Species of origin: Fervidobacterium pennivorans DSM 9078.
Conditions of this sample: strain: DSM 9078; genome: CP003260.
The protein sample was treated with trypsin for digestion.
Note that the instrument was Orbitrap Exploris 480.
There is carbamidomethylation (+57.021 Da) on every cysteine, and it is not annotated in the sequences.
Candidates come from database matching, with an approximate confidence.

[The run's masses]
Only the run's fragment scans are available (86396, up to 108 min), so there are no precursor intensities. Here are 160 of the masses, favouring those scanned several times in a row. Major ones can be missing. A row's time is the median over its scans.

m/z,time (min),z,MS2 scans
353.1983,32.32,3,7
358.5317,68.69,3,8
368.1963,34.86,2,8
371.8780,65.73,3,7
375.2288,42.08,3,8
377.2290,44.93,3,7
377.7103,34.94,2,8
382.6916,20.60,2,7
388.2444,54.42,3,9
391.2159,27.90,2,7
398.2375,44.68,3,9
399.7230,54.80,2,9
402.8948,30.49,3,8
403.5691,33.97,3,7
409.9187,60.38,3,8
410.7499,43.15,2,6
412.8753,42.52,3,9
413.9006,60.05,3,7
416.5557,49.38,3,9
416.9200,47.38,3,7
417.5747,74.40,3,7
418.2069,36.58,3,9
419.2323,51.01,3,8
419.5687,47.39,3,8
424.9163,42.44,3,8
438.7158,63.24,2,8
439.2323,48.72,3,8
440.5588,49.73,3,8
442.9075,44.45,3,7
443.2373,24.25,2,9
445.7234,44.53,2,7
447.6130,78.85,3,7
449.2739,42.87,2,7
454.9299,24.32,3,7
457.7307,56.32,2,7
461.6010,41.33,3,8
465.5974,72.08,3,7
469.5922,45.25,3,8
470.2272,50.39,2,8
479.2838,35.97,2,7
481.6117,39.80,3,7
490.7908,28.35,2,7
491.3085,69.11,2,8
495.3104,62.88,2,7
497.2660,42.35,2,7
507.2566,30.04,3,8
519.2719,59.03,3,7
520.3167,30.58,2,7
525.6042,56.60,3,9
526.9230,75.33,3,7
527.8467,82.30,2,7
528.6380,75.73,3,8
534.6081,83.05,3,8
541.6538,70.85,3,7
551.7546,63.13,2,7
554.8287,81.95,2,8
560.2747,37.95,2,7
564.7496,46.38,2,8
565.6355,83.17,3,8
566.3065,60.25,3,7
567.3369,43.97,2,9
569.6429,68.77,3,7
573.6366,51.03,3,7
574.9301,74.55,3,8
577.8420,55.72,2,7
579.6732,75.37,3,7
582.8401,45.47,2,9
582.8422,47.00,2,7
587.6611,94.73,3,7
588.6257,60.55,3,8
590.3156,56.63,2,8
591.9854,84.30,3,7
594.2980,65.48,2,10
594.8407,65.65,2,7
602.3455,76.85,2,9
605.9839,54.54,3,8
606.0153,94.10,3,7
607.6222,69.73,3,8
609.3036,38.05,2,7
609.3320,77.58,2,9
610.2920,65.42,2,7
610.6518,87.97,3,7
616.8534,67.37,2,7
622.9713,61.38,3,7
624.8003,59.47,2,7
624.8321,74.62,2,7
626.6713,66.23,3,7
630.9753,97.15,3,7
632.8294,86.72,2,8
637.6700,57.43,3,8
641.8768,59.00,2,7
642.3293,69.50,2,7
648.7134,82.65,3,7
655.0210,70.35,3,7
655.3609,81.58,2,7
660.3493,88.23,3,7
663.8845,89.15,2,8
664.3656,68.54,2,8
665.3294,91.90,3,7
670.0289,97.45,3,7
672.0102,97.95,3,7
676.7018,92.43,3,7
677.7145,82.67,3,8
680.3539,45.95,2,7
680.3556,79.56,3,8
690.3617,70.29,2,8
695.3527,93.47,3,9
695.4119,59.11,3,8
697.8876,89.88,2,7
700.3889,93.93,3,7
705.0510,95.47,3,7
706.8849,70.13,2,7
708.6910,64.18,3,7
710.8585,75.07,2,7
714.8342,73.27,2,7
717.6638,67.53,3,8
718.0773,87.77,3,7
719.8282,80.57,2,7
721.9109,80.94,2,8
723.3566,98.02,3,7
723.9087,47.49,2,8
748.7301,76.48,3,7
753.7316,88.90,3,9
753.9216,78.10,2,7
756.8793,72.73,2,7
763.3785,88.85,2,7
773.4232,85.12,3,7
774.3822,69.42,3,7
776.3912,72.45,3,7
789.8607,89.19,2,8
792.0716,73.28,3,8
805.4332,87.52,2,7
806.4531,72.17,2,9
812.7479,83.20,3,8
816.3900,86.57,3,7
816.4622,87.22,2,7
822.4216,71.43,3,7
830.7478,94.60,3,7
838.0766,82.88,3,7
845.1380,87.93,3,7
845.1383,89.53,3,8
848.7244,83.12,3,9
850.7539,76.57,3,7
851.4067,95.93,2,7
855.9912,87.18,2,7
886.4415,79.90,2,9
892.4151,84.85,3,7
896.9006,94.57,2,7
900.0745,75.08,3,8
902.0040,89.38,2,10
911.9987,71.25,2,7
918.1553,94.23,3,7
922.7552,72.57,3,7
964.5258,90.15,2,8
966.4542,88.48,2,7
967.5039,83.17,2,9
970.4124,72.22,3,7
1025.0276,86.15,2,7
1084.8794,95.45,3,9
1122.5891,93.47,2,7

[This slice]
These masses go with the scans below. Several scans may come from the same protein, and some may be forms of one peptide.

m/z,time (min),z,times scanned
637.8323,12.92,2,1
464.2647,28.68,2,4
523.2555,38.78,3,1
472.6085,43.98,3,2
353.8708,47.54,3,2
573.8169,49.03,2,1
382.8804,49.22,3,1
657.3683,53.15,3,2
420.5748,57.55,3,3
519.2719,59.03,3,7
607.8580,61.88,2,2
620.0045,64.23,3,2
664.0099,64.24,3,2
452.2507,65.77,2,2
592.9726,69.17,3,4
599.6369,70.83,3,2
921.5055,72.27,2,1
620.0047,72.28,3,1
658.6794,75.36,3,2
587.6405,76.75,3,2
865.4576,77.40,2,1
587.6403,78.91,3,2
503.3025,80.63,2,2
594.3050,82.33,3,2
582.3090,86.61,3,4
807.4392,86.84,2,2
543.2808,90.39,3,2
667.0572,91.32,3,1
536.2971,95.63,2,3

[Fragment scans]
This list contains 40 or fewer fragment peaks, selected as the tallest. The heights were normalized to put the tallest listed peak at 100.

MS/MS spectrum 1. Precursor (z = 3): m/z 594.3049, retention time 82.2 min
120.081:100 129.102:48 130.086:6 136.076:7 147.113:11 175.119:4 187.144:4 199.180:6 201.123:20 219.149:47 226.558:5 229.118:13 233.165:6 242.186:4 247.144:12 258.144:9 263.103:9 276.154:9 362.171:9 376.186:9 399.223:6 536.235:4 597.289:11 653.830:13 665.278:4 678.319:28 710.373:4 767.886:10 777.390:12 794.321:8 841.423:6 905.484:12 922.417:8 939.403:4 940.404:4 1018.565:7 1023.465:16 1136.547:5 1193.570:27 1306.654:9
Matched peaks: 120.081 is Imm-F, 129.102 is y(1)-H2O, 219.149 is a(2), 1193.570 is y(10), 201.123 is internal DI-CO, 1023.465 is y(8), 653.830 is y(11)²⁺, 229.118 is internal DI, 247.144 is b(2), 147.113 is y(1), 597.289 is y(10)²⁺, 767.886 is y(13)²⁺, 362.171 is b(3), 376.186 is internal FDI, 263.103 is internal FD, 1306.654 is y(11), 258.144 is y(2)-H2O, 276.154 is y(2), 794.321 is y(6), 922.417 is y(7), 841.423 is y(14)²⁺, 130.086 is y(1)-NH3, 399.223 is internal DIIG, 1136.547 is y(9), 710.373 is y(12)²⁺, 665.278 is y(5), 536.235 is y(4)
Suggested sequence: VFDIIGLTKEEMEEK
Confidence in the match: secure, 99%
Next best: none

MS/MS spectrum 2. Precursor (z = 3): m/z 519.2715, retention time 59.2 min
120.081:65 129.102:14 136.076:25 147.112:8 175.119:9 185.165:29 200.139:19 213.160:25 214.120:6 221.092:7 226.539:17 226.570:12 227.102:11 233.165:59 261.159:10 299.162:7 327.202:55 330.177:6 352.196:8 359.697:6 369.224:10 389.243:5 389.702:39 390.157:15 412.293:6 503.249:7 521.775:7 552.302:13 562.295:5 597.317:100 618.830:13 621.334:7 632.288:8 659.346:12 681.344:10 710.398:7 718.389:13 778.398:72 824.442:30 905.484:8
Matched peaks: 120.081 is Imm-F, 136.076 is Imm-Y, 618.830 is y(12)²⁺, 175.119 is y(1), 905.484 is y(9), 521.775 is y(10)²⁺, 221.092 is b(2)
Suggested sequence: YGVPPHGGIAFGLDR
Confidence in the match: probable, 90%
Next best: none
Further peaks fit a co-eluting peptide: IVNIPMPPR (2+, m/z 518.80): 213.160 is b(2), 327.202 is b(3), 369.224 is y(3), 597.317 is y(5), 710.398 is y(6), 824.442 is y(7)

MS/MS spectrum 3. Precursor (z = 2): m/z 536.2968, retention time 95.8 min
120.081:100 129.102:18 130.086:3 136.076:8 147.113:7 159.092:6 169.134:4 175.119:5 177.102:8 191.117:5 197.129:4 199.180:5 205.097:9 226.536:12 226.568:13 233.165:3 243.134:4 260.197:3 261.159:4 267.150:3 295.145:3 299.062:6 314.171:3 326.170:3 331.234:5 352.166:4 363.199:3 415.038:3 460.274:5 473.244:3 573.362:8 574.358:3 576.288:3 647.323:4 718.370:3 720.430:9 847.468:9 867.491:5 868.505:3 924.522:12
Matched peaks: 120.081 is Imm-F, 129.102 is y(1)-H2O, 924.522 is y(8), 720.430 is y(6), 205.097 is b(2), 573.362 is y(5), 177.102 is a(2), 147.113 is y(1), 460.274 is y(4), 867.491 is y(7), 331.234 is y(3), 352.166 is b(3), 261.159 is internal FL, 243.134 is internal LE, 314.171 is internal LEA, 130.086 is y(1)-NH3, 233.165 is internal FL-CO, 267.150 is internal FF-CO, 260.197 is y(2), 295.145 is internal FF
Suggested sequence: FGFFLEALK
Confidence in the match: secure, 99%
Next best: none

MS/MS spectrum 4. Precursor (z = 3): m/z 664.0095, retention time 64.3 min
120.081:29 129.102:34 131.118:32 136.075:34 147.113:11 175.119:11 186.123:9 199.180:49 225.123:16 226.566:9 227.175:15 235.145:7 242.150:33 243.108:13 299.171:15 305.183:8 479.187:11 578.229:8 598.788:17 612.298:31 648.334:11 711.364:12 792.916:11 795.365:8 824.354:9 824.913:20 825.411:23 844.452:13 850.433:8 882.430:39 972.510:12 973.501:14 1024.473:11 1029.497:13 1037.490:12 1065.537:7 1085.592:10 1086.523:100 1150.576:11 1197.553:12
Matched peaks: 199.180 is a(2), 882.430 is y(16)²⁺, 825.411 is y(15)²⁺ isotope, 824.913 is y(15)²⁺, 227.175 is b(2), 844.452 is y(8)-CH4SO, 1037.490 is y(9), 1150.576 is y(10), 175.119 is y(1), 648.334 is y(6), 792.916 is y(15)-CH4SO²⁺, 795.365 is y(7), 850.433 is y(16)-CH4SO²⁺, 1065.537 is b(10)-NH3
Suggested sequence: LIDPTDGKIEIM(+15.99)GTDISR
Confidence in the match: probable, 90%
Next best: none

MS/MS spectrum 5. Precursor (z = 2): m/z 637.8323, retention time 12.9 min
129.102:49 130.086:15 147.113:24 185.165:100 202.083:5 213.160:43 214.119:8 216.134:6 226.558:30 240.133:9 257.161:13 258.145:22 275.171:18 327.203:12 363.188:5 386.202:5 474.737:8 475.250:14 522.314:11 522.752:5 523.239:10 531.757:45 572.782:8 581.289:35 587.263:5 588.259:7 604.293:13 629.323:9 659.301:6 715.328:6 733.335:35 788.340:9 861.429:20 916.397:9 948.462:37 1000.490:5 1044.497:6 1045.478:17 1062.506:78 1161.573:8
Matched peaks: 185.165 is a(2), 1062.506 is y(9), 129.102 is y(1)-H2O, 531.757 is y(9)²⁺, 213.160 is b(2), 948.462 is y(8), 581.289 is y(10)²⁺, 733.335 is y(6), 147.113 is y(1), 258.145 is y(2)-NH3, 861.429 is y(7), 275.171 is y(2), 1045.478 is y(9)-NH3, 130.086 is y(1)-NH3, 475.250 is y(4), 257.161 is y(2)-H2O, 604.293 is y(5), 327.203 is b(3), 523.239 is y(9)-NH3²⁺, 629.323 is precursor-NH3²⁺, 474.737 is y(8)²⁺, 214.119 is internal VN, 572.782 is y(10)-NH3²⁺, 1161.573 is y(10), 715.328 is y(6)-H2O, 1044.497 is y(9)-H2O, 216.134 is internal SK, 1000.490 is b(9), 386.202 is y(3)-H2O, 587.263 is y(5)-NH3, 202.083 is internal NS, 522.752 is y(9)-H2O²⁺
Suggested sequence: IVNSKEEAEQK
Confidence in the match: secure, 99%
Next best: none

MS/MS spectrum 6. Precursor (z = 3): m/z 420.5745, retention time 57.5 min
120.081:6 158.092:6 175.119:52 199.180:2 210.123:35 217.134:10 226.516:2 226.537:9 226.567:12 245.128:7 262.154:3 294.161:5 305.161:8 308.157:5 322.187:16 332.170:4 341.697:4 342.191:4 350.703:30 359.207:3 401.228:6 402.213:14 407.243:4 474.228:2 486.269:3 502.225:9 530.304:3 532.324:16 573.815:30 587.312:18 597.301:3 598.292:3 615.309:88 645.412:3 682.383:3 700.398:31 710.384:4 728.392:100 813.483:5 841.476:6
Matched peaks: 728.392 is b(6), 615.309 is b(5), 175.119 is y(1), 210.123 is y(3)²⁺, 700.398 is a(6), 573.815 is y(9)²⁺, 587.312 is a(5), 322.187 is y(2), 532.324 is y(4), 402.213 is y(3)-NH3, 217.134 is internal PF-CO, 502.225 is internal SREE, 305.161 is y(2)-NH3, 245.128 is internal PF, 120.081 is Imm-F, 401.228 is y(3)-H2O, 841.476 is b(7), 158.092 is y(1)-NH3, 813.483 is a(7), 308.157 is b(5)²⁺, 710.384 is b(6)-H2O, 597.301 is b(5)-H2O, 486.269 is b(4), 645.412 is y(5), 530.304 is y(8)²⁺
Suggested sequence: LSREELLPFR
Confidence in the match: secure, 99%
Next best: none

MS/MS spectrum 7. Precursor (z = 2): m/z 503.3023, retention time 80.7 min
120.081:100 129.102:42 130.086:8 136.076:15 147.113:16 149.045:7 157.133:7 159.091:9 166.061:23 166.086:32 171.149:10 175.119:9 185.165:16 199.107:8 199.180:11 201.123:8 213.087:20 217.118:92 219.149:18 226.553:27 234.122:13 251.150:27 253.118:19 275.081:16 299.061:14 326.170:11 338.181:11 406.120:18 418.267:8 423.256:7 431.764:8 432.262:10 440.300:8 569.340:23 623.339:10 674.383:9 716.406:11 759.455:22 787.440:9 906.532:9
Matched peaks: 120.081 is Imm-F, 129.102 is y(1)-H2O, 759.455 is y(7), 219.149 is a(2), 147.113 is y(1), 906.532 is y(8), 130.086 is y(1)-NH3, 201.123 is y(4)-NH3²⁺, 418.267 is y(4)
Suggested sequence: VFDIIGLTK
Confidence in the match: secure, 99%
Next best: none
Further peaks fit a co-eluting peptide: RLGIEFAVYEALK (3+, m/z 503.62): 440.300 is b(4), 569.340 is b(5), 623.339 is y(5), 716.406 is b(6)

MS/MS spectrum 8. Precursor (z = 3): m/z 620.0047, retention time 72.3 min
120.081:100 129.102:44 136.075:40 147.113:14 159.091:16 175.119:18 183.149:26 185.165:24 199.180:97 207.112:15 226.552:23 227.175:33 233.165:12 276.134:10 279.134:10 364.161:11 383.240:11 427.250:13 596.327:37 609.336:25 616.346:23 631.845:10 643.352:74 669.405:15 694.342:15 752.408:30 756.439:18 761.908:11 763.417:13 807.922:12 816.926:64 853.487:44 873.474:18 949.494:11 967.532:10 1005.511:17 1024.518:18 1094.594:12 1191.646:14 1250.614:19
Matched peaks: 120.081 is Imm-F, 643.352 is y(6), 853.487 is y(8), 616.346 is b(5), 756.439 is y(7), 873.474 is b(7)-H2O, 175.119 is y(1), 1005.511 is b(8), 427.250 is y(8)²⁺, 763.417 is b(6), 276.134 is b(2), 967.532 is y(9)
Suggested sequence: KM(+15.99)QIVFQNPIGSLNPR
Confidence in the match: secure, 99%
Next best: none

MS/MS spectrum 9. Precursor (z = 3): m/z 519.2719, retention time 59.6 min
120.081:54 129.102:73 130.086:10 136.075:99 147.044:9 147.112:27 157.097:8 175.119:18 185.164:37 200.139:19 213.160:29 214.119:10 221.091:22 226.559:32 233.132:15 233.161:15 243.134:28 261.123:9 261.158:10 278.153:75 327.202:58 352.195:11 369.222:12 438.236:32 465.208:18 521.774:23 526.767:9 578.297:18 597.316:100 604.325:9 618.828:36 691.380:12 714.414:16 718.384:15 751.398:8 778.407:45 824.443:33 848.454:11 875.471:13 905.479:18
Same precursor as scan 2 and at about the same time. Recurring here: scan 2's b(2), y(1), y(9), y(10)²⁺ and y(12)²⁺.
Matched peaks: 136.075 is Imm-Y, 120.081 is Imm-F, 618.828 is y(12)²⁺, 521.774 is y(10)²⁺, 221.091 is b(2), 175.119 is y(1), 905.479 is y(9), 848.454 is y(8)
Suggested sequence: YGVPPHGGIAFGLDR
Confidence in the match: probable, 90%
Next best: none
Further peaks fit a co-eluting peptide: YPSLLGM(+15.99)NK (2+, m/z 519.77): 147.112 is y(1), 261.123 is b(2), 465.208 is y(4), 578.297 is y(5), 691.380 is y(6), 778.407 is y(7)

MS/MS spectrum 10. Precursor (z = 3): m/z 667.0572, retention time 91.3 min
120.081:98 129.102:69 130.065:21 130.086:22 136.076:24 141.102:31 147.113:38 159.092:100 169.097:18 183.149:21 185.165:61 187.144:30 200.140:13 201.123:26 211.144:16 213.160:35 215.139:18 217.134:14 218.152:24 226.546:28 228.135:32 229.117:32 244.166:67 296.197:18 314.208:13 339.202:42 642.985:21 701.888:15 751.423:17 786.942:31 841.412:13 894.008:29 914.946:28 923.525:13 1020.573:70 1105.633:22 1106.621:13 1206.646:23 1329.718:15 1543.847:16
Matched peaks: 120.081 is Imm-F, 129.102 is y(1)-H2O, 244.166 is y(2), 185.165 is a(2), 147.113 is y(1), 213.160 is b(2), 228.135 is internal AVG, 786.942 is y(15)²⁺, 894.008 is y(17)²⁺, 130.086 is y(1)-NH3, 296.197 is b(3)-H2O, 751.423 is y(14)²⁺, 701.888 is y(13)²⁺, 314.208 is b(3)
Suggested sequence: LVTIAVGADSIREVIAFPK
Confidence in the match: probable, 90%
Next best: none

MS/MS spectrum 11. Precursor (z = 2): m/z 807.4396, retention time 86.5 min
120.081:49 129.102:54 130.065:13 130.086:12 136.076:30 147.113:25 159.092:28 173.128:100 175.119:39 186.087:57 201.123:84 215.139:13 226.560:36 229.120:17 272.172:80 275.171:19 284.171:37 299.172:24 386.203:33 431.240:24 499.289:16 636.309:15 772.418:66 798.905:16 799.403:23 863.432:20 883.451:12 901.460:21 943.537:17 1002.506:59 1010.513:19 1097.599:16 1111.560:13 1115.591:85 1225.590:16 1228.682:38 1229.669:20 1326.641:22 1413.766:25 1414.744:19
Matched peaks: 173.128 is a(2), 1115.591 is y(9), 201.123 is b(2), 772.418 is y(6), 1002.506 is y(8), 186.087 is internal GQ, 129.102 is y(1)-H2O, 120.081 is Imm-F, 1228.682 is y(10), 284.171 is y(2), 386.203 is b(4), 147.113 is y(1), 1413.766 is y(12), 431.240 is y(3), 299.172 is internal GQI, 901.460 is y(7), 499.289 is b(5), 215.139 is internal LT, 883.451 is y(7)-H2O, 130.086 is y(1)-NH3
Suggested sequence: TVGQILTEPMLFHK
Confidence in the match: secure, 99%
Next best: none

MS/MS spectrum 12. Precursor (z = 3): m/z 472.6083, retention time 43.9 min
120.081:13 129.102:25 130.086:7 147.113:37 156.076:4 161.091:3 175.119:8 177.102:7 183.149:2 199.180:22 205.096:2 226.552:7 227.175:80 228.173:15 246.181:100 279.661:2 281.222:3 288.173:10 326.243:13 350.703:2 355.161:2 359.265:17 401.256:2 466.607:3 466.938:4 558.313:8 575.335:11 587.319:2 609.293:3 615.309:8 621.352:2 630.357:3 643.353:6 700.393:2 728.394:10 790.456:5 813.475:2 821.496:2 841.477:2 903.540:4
Against scan 6, this peptide measures about 156.10 Da heavier. The peaks in common include that scan's b(5), b(6), b(7) and y(1). Moved by the same mass, divided by the ion's charge: that scan's y(3)²⁺ to 288.173 (y(4)²⁺ here).
Matched peaks: 120.081 is Imm-F, 575.335 is y(4), 728.394 is b(6), 288.173 is y(4)²⁺, 175.119 is y(1), 615.309 is b(5), 558.313 is y(4)-NH3, 643.353 is y(10)-NH3²⁺, 466.938 is precursor-NH3³⁺, 466.607 is precursor-H2O³⁺, 841.477 is b(7), 279.661 is y(4)-NH3²⁺, 401.256 is y(6)²⁺, 621.352 is b(10)²⁺, 700.393 is a(6)
Suggested sequence: LSREELLPFRR
Confidence in the match: probable, 90%
Next best: none

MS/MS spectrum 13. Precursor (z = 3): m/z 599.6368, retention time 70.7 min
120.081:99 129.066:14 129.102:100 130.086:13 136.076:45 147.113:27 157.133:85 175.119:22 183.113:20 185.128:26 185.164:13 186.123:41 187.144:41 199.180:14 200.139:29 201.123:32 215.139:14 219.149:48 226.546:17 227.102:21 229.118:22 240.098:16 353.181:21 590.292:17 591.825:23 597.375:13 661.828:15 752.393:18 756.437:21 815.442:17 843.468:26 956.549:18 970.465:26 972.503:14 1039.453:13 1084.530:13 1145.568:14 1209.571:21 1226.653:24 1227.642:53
Against scan 1, this peptide measures about 16.00 Da heavier. The peaks in common include that scan's y(1). Moved by the same mass, divided by the ion's charge: that scan's y(8) to 1039.453, y(10) to 1209.571, y(11)²⁺ to 661.828.
Matched peaks: 129.102 is y(1)-H2O, 120.081 is Imm-F, 1227.642 is b(11)-H2O, 219.149 is a(2), 147.113 is y(1), 1209.571 is y(10), 661.828 is y(11)²⁺, 1145.568 is y(10)-CH4SO, 130.086 is y(1)-NH3, 1039.453 is y(8)
Suggested sequence: VFDIIGLTKEEM(+15.99)EEK
Confidence in the match: probable, 90%
Next best: none

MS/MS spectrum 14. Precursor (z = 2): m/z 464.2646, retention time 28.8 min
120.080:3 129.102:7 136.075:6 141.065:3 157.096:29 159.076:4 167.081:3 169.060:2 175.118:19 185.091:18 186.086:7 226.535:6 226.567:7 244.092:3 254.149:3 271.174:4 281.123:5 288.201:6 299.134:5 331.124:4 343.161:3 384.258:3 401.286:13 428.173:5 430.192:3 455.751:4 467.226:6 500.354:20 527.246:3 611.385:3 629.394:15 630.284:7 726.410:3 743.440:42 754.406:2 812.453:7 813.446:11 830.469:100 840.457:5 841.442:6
Matched peaks: 830.469 is y(7), 743.440 is y(6), 157.096 is a(2), 500.354 is y(4), 175.118 is y(1), 185.091 is b(2), 629.394 is y(5), 401.286 is y(3), 813.446 is y(7)-NH3, 812.453 is y(7)-H2O, 288.201 is y(2), 299.134 is b(3), 281.123 is b(3)-H2O, 428.173 is b(4), 271.174 is y(2)-NH3, 331.124 is internal SNE, 455.751 is precursor-NH3²⁺, 244.092 is internal NE, 527.246 is b(5), 343.161 is internal NEV, 726.410 is y(6)-NH3, 167.081 is b(2)-H2O, 384.258 is y(3)-NH3, 611.385 is y(5)-H2O, 430.192 is internal SNEV
Suggested sequence: PSNEVIIR
Confidence in the match: secure, 99%
Next best: none

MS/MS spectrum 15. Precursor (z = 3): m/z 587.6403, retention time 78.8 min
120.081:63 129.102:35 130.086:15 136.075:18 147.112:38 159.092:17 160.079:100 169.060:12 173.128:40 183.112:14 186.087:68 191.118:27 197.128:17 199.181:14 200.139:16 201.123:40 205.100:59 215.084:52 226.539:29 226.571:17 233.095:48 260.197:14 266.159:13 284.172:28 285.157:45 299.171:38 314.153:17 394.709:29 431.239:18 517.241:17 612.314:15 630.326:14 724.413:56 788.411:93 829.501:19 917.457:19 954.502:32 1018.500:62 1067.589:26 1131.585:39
Against scan 11, this peptide measures about 147.03 Da heavier. The peaks in common include scan 11's y(1), y(2) and y(3).
Matched peaks: 788.411 is y(6), 186.087 is internal GQ, 120.081 is Imm-F, 1018.500 is y(8), 205.100 is a(2), 724.413 is y(6)-CH4SO, 215.084 is b(2)-H2O, 233.095 is b(2), 285.157 is internal VGQ, 201.123 is internal TV, 173.128 is internal TV-CO, 1131.585 is y(9), 299.171 is internal GQI, 147.112 is y(1), 129.102 is y(1)-H2O, 954.502 is y(8)-CH4SO, 394.709 is y(6)²⁺, 284.172 is y(2), 1067.589 is y(9)-CH4SO, 917.457 is y(7), 431.239 is y(3), 517.241 is b(5), 314.153 is b(3)-H2O, 612.314 is b(6)-H2O, 130.086 is y(1)-NH3, 630.326 is b(6), 183.112 is internal TV-H2O, 266.159 is y(2)-H2O
Suggested sequence: MTVGQILTEPM(+15.99)LFHK
Confidence in the match: secure, 99%
Next best: none

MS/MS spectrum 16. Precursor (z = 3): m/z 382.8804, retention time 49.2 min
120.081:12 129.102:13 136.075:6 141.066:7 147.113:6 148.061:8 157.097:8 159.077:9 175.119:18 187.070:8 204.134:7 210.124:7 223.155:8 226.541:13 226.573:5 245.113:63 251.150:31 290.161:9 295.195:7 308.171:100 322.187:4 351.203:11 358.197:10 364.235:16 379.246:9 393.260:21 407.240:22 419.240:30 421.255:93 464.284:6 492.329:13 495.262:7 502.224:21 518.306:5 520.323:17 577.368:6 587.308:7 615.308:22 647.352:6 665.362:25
Relative to scan 6, this peptide measures about 113.08 Da lighter. Shared peaks include scan 6's y(1), y(2) and y(3)²⁺. Shifted by that mass: scan 6's b(5) to 502.224 (b(4) here), b(6) to 615.308 (b(5) here), y(4) to 419.240 (y(3) here).
Matched peaks: 419.240 is y(3), 615.308 is b(5), 502.224 is b(4), 175.119 is y(1), 120.081 is Imm-F, 210.124 is y(3)²⁺, 322.187 is y(2)
Suggested sequence: SREELLPFR
Confidence in the match: secure, 99%
Next best: none

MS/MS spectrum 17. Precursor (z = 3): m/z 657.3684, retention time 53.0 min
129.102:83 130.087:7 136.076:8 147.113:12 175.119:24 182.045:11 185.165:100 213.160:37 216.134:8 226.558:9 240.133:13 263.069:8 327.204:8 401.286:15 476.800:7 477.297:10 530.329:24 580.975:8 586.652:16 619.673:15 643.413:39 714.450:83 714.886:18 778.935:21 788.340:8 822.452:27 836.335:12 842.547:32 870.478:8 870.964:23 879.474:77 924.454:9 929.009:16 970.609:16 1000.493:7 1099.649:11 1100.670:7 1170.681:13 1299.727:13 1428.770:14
Against scan 5, the neutral mass is about 695.43 Da heavier. Shared peaks include scan 5's b(2), b(3) and b(9). Shifted by that mass: scan 5's y(1) to 842.547 (y(7) here), y(2) to 970.609 (y(8) here), y(4) to 1170.681 (y(10) here), y(5) to 1299.727 (y(11) here), y(6) to 1428.770 (y(12) here).
Matched peaks: 185.165 is a(2), 714.450 is y(6), 879.474 is y(15)²⁺, 643.413 is y(5), 213.160 is b(2), 842.547 is y(7), 822.452 is y(14)²⁺, 175.119 is y(1), 530.329 is y(4), 870.964 is y(15)-NH3²⁺, 778.935 is y(13)²⁺, 714.886 is y(12)²⁺, 970.609 is y(8), 586.652 is y(15)³⁺, 929.009 is y(16)²⁺, 619.673 is y(16)³⁺, 401.286 is y(3), 1428.770 is y(12), 1299.727 is y(11), 1170.681 is y(10), 1099.649 is y(9), 477.297 is y(8)-NH3²⁺, 327.204 is b(3), 216.134 is internal SK, 1000.493 is b(9), 476.800 is y(8)-H2O²⁺
Suggested sequence: IVNSKEEAEQKAIELLR
Confidence in the match: secure, 99%
Next best: none

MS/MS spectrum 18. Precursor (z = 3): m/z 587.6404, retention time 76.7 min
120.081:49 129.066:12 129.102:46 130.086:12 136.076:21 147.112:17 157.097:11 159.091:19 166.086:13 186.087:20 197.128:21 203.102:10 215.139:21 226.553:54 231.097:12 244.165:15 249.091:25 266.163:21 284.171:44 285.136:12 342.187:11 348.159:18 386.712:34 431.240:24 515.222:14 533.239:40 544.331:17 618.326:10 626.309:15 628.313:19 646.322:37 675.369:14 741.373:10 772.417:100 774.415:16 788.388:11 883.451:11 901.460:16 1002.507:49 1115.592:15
The same precursor as scan 15, but 2 min earlier. A modification may sit on another residue here, which would move the fragments between the two sites. Recurring here: scan 15's y(1), y(2) and y(3).
Matched peaks: 772.417 is y(6), 120.081 is Imm-F, 1002.507 is y(8), 129.102 is y(1)-H2O, 284.171 is y(2), 533.239 is b(5), 646.322 is b(6), 386.712 is y(6)²⁺, 249.091 is b(2), 431.240 is y(3), 266.163 is y(2)-H2O, 215.139 is internal LT, 197.128 is internal LT-H2O, 186.087 is internal GQ, 628.313 is b(6)-H2O, 348.159 is b(3), 147.112 is y(1), 901.460 is y(7), 1115.592 is y(9), 626.309 is internal PMLFH, 675.369 is y(5), 285.136 is internal FH, 130.086 is y(1)-NH3, 231.097 is internal TE, 883.451 is y(7)-H2O, 342.187 is internal PML, 157.097 is internal VG, 618.326 is a(6), 203.102 is internal TE-CO
Suggested sequence: M(+15.99)TVGQILTEPMLFHK
Confidence in the match: secure, 99%
Next best: none

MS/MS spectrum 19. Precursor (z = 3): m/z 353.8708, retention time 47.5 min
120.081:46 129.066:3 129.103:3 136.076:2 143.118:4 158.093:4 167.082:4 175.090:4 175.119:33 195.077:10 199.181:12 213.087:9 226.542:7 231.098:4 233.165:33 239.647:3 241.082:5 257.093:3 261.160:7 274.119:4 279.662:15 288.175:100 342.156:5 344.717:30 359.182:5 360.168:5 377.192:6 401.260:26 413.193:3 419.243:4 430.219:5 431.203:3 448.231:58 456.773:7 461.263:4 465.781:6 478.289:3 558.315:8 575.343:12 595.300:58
Compared with scan 12, this peptide measures about 356.21 Da lighter. The peaks in common include that scan's y(1), y(4), y(4)²⁺ and y(6)²⁺.
Matched peaks: 288.175 is y(4)²⁺, 120.081 is Imm-F, 175.119 is y(1), 344.717 is y(5)²⁺, 401.260 is y(6)²⁺, 279.662 is y(4)-NH3²⁺, 575.343 is y(4), 558.315 is y(4)-NH3, 456.773 is y(7)-H2O²⁺, 465.781 is y(7)²⁺, 241.082 is b(2)-H2O, 461.263 is y(3)-NH3, 158.093 is y(1)-NH3, 231.098 is a(2), 239.647 is y(3)²⁺, 478.289 is y(3)
Suggested sequence: EELLPFRR
Confidence in the match: secure, 99%
Next best: none

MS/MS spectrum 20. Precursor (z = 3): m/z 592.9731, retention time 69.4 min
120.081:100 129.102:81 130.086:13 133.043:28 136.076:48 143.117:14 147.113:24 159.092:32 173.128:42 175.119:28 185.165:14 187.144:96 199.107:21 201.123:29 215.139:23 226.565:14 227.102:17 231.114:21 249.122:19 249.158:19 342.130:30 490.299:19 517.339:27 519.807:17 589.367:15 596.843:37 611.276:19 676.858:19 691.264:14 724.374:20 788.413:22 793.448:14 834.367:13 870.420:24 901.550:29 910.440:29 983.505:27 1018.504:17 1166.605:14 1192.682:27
Relative to scan 18, the neutral mass is about 16.00 Da heavier. Recurring here: scan 18's y(1). Moved by the same mass: scan 18's y(6) to 788.413, y(8) to 1018.504.
Matched peaks: 120.081 is Imm-F, 129.102 is y(1)-H2O, 147.113 is y(1), 788.413 is y(6), 1018.504 is y(8), 130.086 is y(1)-NH3
Suggested sequence: M(+15.99)TVGQILTEPM(+15.99)LFHK
Confidence in the match: uncertain, 60%
Next best: M(+15.99)NLRINHSDYGLISK, outside chance, 5%; something unlisted, outside chance, 35%
Another sequence also explains some of the peaks.

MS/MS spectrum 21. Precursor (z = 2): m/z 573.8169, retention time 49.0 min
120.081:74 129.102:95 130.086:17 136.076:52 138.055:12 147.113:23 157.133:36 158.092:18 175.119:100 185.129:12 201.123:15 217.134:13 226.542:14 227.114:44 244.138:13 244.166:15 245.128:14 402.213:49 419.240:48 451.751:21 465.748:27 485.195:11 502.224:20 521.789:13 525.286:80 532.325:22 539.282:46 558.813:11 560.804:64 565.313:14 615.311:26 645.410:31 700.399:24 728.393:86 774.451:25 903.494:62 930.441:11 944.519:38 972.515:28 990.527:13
The same neutral mass as scan 16, in a different charge state and at about the same time. Shared peaks include scan 16's b(4), b(5), y(1) and y(3).
Matched peaks: 175.119 is y(1), 728.393 is b(6), 120.081 is Imm-F, 903.494 is y(7), 402.213 is y(3)-NH3, 419.240 is y(3), 227.114 is b(2)-NH3, 944.519 is a(8), 645.410 is y(5), 972.515 is b(8), 615.311 is b(5), 774.451 is y(6), 700.399 is a(6), 532.325 is y(4), 502.224 is b(4), 158.092 is y(1)-NH3, 245.128 is internal PF, 244.138 is b(2), 217.134 is internal PF-CO, 521.789 is y(8)-NH3²⁺, 485.195 is b(4)-NH3
Suggested sequence: SREELLPFR
Confidence in the match: secure, 99%
Next best: none

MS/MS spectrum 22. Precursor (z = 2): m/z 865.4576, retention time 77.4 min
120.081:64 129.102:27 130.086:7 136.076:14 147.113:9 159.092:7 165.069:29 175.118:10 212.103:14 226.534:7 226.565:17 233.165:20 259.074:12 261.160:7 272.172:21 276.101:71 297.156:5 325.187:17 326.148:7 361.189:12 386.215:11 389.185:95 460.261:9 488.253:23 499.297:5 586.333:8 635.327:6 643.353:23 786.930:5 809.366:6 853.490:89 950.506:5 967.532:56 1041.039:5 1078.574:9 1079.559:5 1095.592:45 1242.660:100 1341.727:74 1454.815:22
Relative to scan 8, this peptide measures about 128.09 Da lighter. Shared peaks include that scan's y(1), y(6), y(8) and y(9). Moved by the same mass: scan 8's b(5) to 488.253 (b(4) here), b(6) to 635.327 (b(5) here).
Matched peaks: 1242.660 is y(11), 389.185 is b(3), 853.490 is y(8), 1341.727 is y(12), 276.101 is b(2), 120.081 is Imm-F, 967.532 is y(9), 1095.592 is y(10), 643.353 is y(6), 488.253 is b(4), 1454.815 is y(13), 272.172 is y(2), 325.187 is b(3)-CH4SO, 212.103 is b(2)-CH4SO, 361.189 is a(3), 259.074 is b(2)-NH3, 386.215 is y(3), 175.118 is y(1), 1078.574 is y(10)-NH3, 460.261 is a(4), 586.333 is y(5), 635.327 is b(5), 499.297 is y(4), 950.506 is y(9)-NH3
Suggested sequence: M(+15.99)QIVFQNPIGSLNPR
Confidence in the match: secure, 99%
Next best: none

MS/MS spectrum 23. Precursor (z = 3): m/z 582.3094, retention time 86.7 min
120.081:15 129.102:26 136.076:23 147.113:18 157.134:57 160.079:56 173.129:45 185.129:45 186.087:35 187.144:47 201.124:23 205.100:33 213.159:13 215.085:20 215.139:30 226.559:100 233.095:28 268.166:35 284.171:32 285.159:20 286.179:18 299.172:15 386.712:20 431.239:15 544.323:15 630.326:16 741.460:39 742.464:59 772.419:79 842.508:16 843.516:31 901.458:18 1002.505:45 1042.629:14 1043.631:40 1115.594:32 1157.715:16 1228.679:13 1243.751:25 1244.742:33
Compared with scan 15, this peptide measures about 15.99 Da lighter. The peaks in common include that scan's b(2), b(6), y(1), y(2) and y(3). Moved by the same mass, divided by the ion's charge: that scan's y(6) to 772.419, y(6)²⁺ to 386.712, y(7) to 901.458, y(8) to 1002.505, y(9) to 1115.594.
Matched peaks: 772.419 is y(6), 1002.505 is y(8), 205.100 is a(2), 284.171 is y(2), 1115.594 is y(9), 233.095 is b(2), 129.102 is y(1)-H2O, 215.085 is b(2)-H2O, 386.712 is y(6)²⁺, 901.458 is y(7), 147.113 is y(1), 630.326 is b(6), 544.323 is y(4), 431.239 is y(3), 299.172 is internal GQI, 120.081 is Imm-F, 1228.679 is y(10)
Suggested sequence: MTVGQILTEPMLFHK
Confidence in the match: secure, 99%
Next best: none

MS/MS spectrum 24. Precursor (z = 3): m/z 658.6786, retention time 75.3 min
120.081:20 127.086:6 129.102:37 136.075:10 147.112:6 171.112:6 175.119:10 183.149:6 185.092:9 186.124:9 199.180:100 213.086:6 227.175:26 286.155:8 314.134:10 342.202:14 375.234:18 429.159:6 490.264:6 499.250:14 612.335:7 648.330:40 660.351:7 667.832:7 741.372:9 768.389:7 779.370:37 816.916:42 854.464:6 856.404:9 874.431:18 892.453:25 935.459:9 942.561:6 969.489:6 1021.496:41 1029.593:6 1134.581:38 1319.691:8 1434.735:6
Against scan 4, the neutral mass is about 15.99 Da lighter. Recurring here: that scan's b(2), y(1) and y(6). Shifted by that mass, divided by the ion's charge: scan 4's y(7) to 779.370, y(9) to 1021.496, y(10) to 1134.581, y(15)²⁺ to 816.916, y(16)²⁺ to 874.431.
Matched peaks: 199.180 is a(2), 816.916 is y(15)²⁺, 1021.496 is y(9), 648.330 is y(6), 1134.581 is y(10), 779.370 is y(7), 227.175 is b(2), 892.453 is y(8), 874.431 is y(16)²⁺, 375.234 is y(3), 342.202 is b(3), 499.250 is internal PTDGK, 175.119 is y(1), 314.134 is internal DPT, 186.124 is internal GK, 185.092 is internal DP-CO, 1319.691 is y(12), 612.335 is internal PTDGKI, 768.389 is y(14)²⁺, 660.351 is y(12)²⁺, 213.086 is internal DP, 490.264 is y(4), 1434.735 is y(13), 429.159 is internal DPTD
Suggested sequence: LIDPTDGKIEIMGTDISR
Confidence in the match: secure, 99%
Next best: none

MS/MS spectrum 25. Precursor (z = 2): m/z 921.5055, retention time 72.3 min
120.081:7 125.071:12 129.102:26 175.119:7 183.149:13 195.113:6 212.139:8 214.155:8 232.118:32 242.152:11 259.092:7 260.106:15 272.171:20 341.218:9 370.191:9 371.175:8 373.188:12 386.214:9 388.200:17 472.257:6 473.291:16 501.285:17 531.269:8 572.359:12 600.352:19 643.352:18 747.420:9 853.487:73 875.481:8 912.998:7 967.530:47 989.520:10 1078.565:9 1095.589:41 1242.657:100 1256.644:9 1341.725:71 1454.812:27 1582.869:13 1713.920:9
Compared with scan 8, this peptide measures about 16.00 Da lighter. The peaks in common include that scan's y(1), y(6), y(8) and y(9). Moved by the same mass: scan 8's b(5) to 600.352, b(6) to 747.420, b(8) to 989.520.
Matched peaks: 1242.657 is y(11), 853.487 is y(8), 1341.725 is y(12), 967.530 is y(9), 1095.589 is y(10), 1454.812 is y(13), 272.171 is y(2), 600.352 is b(5), 643.352 is y(6), 388.200 is b(3), 501.285 is b(4), 473.291 is a(4), 260.106 is internal MQ, 1582.869 is y(14), 572.359 is a(5), 373.188 is internal MQI, 989.520 is b(8), 370.191 is b(3)-H2O, 1713.920 is y(15), 386.214 is y(3), 747.420 is b(6), 341.218 is internal QIV, 1078.565 is y(10)-NH3, 875.481 is b(7), 371.175 is b(3)-NH3, 120.081 is Imm-F, 912.998 is precursor-NH3²⁺, 175.119 is y(1), 472.257 is internal MQIV
Suggested sequence: KMQIVFQNPIGSLNPR
Confidence in the match: secure, 99%
Next best: none

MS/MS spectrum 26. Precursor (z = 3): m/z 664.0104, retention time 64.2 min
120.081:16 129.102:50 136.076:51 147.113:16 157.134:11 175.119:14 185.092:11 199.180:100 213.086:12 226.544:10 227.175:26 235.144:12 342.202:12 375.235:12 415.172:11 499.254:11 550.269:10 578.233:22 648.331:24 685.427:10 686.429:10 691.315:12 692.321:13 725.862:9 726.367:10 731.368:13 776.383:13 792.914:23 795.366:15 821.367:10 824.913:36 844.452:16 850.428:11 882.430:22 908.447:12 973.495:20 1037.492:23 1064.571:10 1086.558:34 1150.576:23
The same precursor as scan 4 and at about the same time. Shared peaks include scan 4's b(2), y(1), y(6), y(7), y(9), y(10), y(15)²⁺ and y(16)²⁺.
Matched peaks: 199.180 is a(2), 824.913 is y(15)²⁺, 227.175 is b(2), 648.331 is y(6), 1150.576 is y(10), 1037.492 is y(9), 792.914 is y(15)-CH4SO²⁺, 882.430 is y(16)²⁺, 973.495 is y(9)-CH4SO, 844.452 is y(8)-CH4SO, 795.366 is y(7), 175.119 is y(1), 731.368 is y(7)-CH4SO, 776.383 is y(14)²⁺, 342.202 is b(3), 908.447 is y(8), 213.086 is internal DP, 375.235 is y(3), 499.254 is internal PTDGK, 185.092 is internal DP-CO, 850.428 is y(16)-CH4SO²⁺, 1064.571 is b(10)-H2O, 726.367 is y(13)²⁺ isotope, 725.862 is y(13)²⁺
Suggested sequence: LIDPTDGKIEIM(+15.99)GTDISR
Confidence in the match: secure, 99%
Next best: none

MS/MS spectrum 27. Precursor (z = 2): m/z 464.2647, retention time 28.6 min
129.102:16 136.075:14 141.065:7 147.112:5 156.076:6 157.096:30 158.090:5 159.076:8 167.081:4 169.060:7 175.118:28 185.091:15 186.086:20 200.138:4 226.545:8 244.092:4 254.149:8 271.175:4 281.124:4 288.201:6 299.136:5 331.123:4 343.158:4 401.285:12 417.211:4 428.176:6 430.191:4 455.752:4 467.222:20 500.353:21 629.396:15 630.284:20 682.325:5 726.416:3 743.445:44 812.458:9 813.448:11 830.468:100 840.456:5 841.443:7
Same precursor as scan 14 and at about the same time. Recurring here: scan 14's b(3), b(4), y(1), y(2), y(3), y(4), y(5) and y(7).
Matched peaks: 830.468 is y(7), 157.096 is a(2), 175.118 is y(1), 500.353 is y(4), 185.091 is b(2), 629.396 is y(5), 401.285 is y(3), 813.448 is y(7)-NH3, 812.458 is y(7)-H2O, 428.176 is b(4), 288.201 is y(2), 299.136 is b(3), 158.090 is y(1)-NH3, 430.191 is internal SNEV, 271.175 is y(2)-NH3, 167.081 is b(2)-H2O, 281.124 is b(3)-H2O, 455.752 is precursor-NH3²⁺, 331.123 is internal SNE, 244.092 is internal NE, 343.158 is internal NEV, 726.416 is y(6)-NH3
Suggested sequence: PSNEVIIR
Confidence in the match: secure, 99%
Next best: none

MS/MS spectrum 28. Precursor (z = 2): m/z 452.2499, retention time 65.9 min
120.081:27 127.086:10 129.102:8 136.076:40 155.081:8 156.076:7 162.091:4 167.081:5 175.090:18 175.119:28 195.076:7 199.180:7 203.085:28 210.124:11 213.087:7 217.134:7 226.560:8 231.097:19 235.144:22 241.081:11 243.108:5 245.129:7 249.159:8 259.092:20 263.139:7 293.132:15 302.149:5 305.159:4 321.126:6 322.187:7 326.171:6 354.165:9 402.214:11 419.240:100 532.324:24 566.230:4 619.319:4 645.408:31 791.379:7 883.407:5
Against scan 19, the neutral mass is about 156.11 Da lighter. The peaks in common include scan 19's y(1). Moved by the same mass: scan 19's y(3) to 322.187 (y(2) here), y(4) to 419.240 (y(3) here).
Matched peaks: 419.240 is y(3), 645.408 is y(5), 175.119 is y(1), 120.081 is Imm-F, 532.324 is y(4), 259.092 is b(2), 231.097 is a(2), 241.081 is b(2)-H2O, 402.214 is y(3)-NH3, 354.165 is b(3)-H2O, 322.187 is y(2), 245.129 is internal PF, 217.134 is internal PF-CO, 305.159 is y(2)-NH3
Suggested sequence: EELLPFR
Confidence in the match: secure, 99%
Next best: none

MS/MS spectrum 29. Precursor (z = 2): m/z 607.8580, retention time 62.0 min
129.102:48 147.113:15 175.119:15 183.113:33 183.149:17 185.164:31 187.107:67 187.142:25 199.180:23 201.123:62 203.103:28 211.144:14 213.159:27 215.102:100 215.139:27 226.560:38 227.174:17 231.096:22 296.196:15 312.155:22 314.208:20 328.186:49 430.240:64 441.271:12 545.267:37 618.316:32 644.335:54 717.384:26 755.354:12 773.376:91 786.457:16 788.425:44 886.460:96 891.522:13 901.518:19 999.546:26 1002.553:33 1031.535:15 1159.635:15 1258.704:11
Matched peaks: 788.425 is y(8), 1002.553 is y(10), 618.316 is y(6), 185.164 is a(2), 213.159 is b(2), 717.384 is y(7), 314.208 is b(3), 901.518 is y(9), 175.119 is y(1), 296.196 is b(3)-H2O
Suggested sequence: LVTIAVGADSIR
Confidence in the match: secure, 99%
Next best: none

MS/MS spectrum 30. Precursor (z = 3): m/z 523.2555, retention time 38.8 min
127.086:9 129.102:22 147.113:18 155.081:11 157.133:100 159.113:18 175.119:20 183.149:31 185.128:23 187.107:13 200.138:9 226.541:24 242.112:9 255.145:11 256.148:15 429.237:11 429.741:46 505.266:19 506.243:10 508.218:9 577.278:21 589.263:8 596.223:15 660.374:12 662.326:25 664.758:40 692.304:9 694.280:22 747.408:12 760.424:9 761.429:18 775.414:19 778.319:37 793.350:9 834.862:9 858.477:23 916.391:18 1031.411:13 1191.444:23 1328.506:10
Matched peaks: 662.326 is b(6), 129.102 is y(1)-H2O, 694.280 is y(7), 775.414 is b(7), 147.113 is y(1), 187.107 is y(2)-NH3, 508.218 is y(5), 793.350 is y(8)
Suggested sequence: RGETFALVGESGCGK
Confidence in the match: probable, 90%
Next best: none

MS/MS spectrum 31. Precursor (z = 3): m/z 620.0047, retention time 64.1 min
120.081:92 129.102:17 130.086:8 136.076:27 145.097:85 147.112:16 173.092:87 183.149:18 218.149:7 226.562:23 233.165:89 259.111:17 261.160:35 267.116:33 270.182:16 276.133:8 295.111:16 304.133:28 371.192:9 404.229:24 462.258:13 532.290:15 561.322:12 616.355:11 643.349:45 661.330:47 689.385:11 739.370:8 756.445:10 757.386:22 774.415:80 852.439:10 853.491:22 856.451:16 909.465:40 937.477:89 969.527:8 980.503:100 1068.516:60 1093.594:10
Same precursor as scan 8, but 8 min earlier. Recurring here: that scan's b(2), b(5), y(6), y(7) and y(8).
Matched peaks: 120.081 is Imm-F, 643.349 is y(6), 853.491 is y(8), 259.111 is b(2)-NH3, 856.451 is y(15)-H2O²⁺, 616.355 is b(5), 756.445 is y(7), 276.133 is b(2)
Suggested sequence: KM(+15.99)QIVFQNPIGSLNPR
Confidence in the match: probable, 90%
Next best: none
Further peaks fit a co-eluting peptide: FLAGYQVDLSK (2+, m/z 620.83): 147.112 is y(1), 261.160 is b(2), 462.258 is y(4), 561.322 is y(5), 689.385 is y(6), 909.465 is y(8), 980.503 is y(9), 1093.594 is y(10)

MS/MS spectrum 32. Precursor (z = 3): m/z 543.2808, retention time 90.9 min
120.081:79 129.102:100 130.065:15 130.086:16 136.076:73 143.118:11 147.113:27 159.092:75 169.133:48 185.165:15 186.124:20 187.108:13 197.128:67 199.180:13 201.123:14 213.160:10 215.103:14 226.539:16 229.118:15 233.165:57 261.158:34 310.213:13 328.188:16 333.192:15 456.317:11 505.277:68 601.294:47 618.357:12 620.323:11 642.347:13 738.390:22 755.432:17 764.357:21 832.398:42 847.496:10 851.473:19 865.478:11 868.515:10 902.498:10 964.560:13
Matched peaks: no assignments
Suggested sequence: no peptide assigned

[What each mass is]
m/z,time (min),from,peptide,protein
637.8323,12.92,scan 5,IVNSKEEAEQK,"Oligopeptide/dipeptide ABC transporter, ATP-binding protein (H9UEE4)"
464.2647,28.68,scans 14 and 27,PSNEVIIR,"Oligopeptide/dipeptide ABC transporter, ATP-binding protein (H9UEE4)"
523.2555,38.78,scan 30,RGETFALVGESGCGK,"Oligopeptide/dipeptide ABC transporter, ATP-binding protein (H9UEE4)"
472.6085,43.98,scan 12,LSREELLPFRR,"Oligopeptide/dipeptide ABC transporter, ATP-binding protein (H9UEE4)"
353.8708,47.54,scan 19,EELLPFRR,"Oligopeptide/dipeptide ABC transporter, ATP-binding protein (H9UEE4)"
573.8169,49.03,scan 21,SREELLPFR,"Oligopeptide/dipeptide ABC transporter, ATP-binding protein (H9UEE4)"
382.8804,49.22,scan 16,SREELLPFR,"Oligopeptide/dipeptide ABC transporter, ATP-binding protein (H9UEE4)"
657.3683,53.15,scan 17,IVNSKEEAEQKAIELLR,"Oligopeptide/dipeptide ABC transporter, ATP-binding protein (H9UEE4)"
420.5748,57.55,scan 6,LSREELLPFR,"Oligopeptide/dipeptide ABC transporter, ATP-binding protein (H9UEE4)"
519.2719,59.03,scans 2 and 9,YGVPPHGGIAFGLDR,aspS
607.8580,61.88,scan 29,LVTIAVGADSIR,aspS
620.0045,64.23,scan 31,KM(+15.99)QIVFQNPIGSLNPR,"Oligopeptide/dipeptide ABC transporter, ATP-binding protein (H9UEE4)"
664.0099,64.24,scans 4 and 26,LIDPTDGKIEIM(+15.99)GTDISR,"Oligopeptide/dipeptide ABC transporter, ATP-binding protein (H9UEE4)"
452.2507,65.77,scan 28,EELLPFR,"Oligopeptide/dipeptide ABC transporter, ATP-binding protein (H9UEE4)"
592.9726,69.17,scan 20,M(+15.99)TVGQILTEPM(+15.99)LFHK (uncertain),"Oligopeptide/dipeptide ABC transporter, ATP-binding protein (H9UEE4), if the peptide is right"
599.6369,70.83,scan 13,VFDIIGLTKEEM(+15.99)EEK,aspS
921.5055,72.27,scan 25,KMQIVFQNPIGSLNPR,"Oligopeptide/dipeptide ABC transporter, ATP-binding protein (H9UEE4)"
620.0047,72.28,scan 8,KM(+15.99)QIVFQNPIGSLNPR,"Oligopeptide/dipeptide ABC transporter, ATP-binding protein (H9UEE4)"
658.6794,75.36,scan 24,LIDPTDGKIEIMGTDISR,"Oligopeptide/dipeptide ABC transporter, ATP-binding protein (H9UEE4)"
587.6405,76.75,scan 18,M(+15.99)TVGQILTEPMLFHK,"Oligopeptide/dipeptide ABC transporter, ATP-binding protein (H9UEE4)"
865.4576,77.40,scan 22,M(+15.99)QIVFQNPIGSLNPR,"Oligopeptide/dipeptide ABC transporter, ATP-binding protein (H9UEE4)"
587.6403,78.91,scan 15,MTVGQILTEPM(+15.99)LFHK,"Oligopeptide/dipeptide ABC transporter, ATP-binding protein (H9UEE4)"
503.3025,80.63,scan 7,VFDIIGLTK,aspS
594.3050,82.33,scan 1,VFDIIGLTKEEMEEK,aspS
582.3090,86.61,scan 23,MTVGQILTEPMLFHK,"Oligopeptide/dipeptide ABC transporter, ATP-binding protein (H9UEE4)"
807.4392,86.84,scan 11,TVGQILTEPMLFHK,"Oligopeptide/dipeptide ABC transporter, ATP-binding protein (H9UEE4)"
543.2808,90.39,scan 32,unlabelled,-
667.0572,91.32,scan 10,LVTIAVGADSIREVIAFPK,aspS
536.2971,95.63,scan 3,FGFFLEALK,aspS

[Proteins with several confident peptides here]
- Scans 1, 2, 3, 7, 9, 10, 13 and 29: 6 peptides of Aspartate--tRNA ligase (aspS, H9UEJ4). These scans cover residues 488-545 of its 573 residues.
- Scans 4, 5, 6, 8, 11, 12, 14, 15, 16, 17, 18, 19, 21, 22, 23, 24, 25, 26, 27, 28, 30 and 31: 14 peptides of Oligopeptide/dipeptide ABC transporter, ATP-binding protein (Ferpe_1836, H9UEE4). These scans cover residues 2-9, 44-58 and 68-144 of its 332 residues. Scan 20 may belong here too.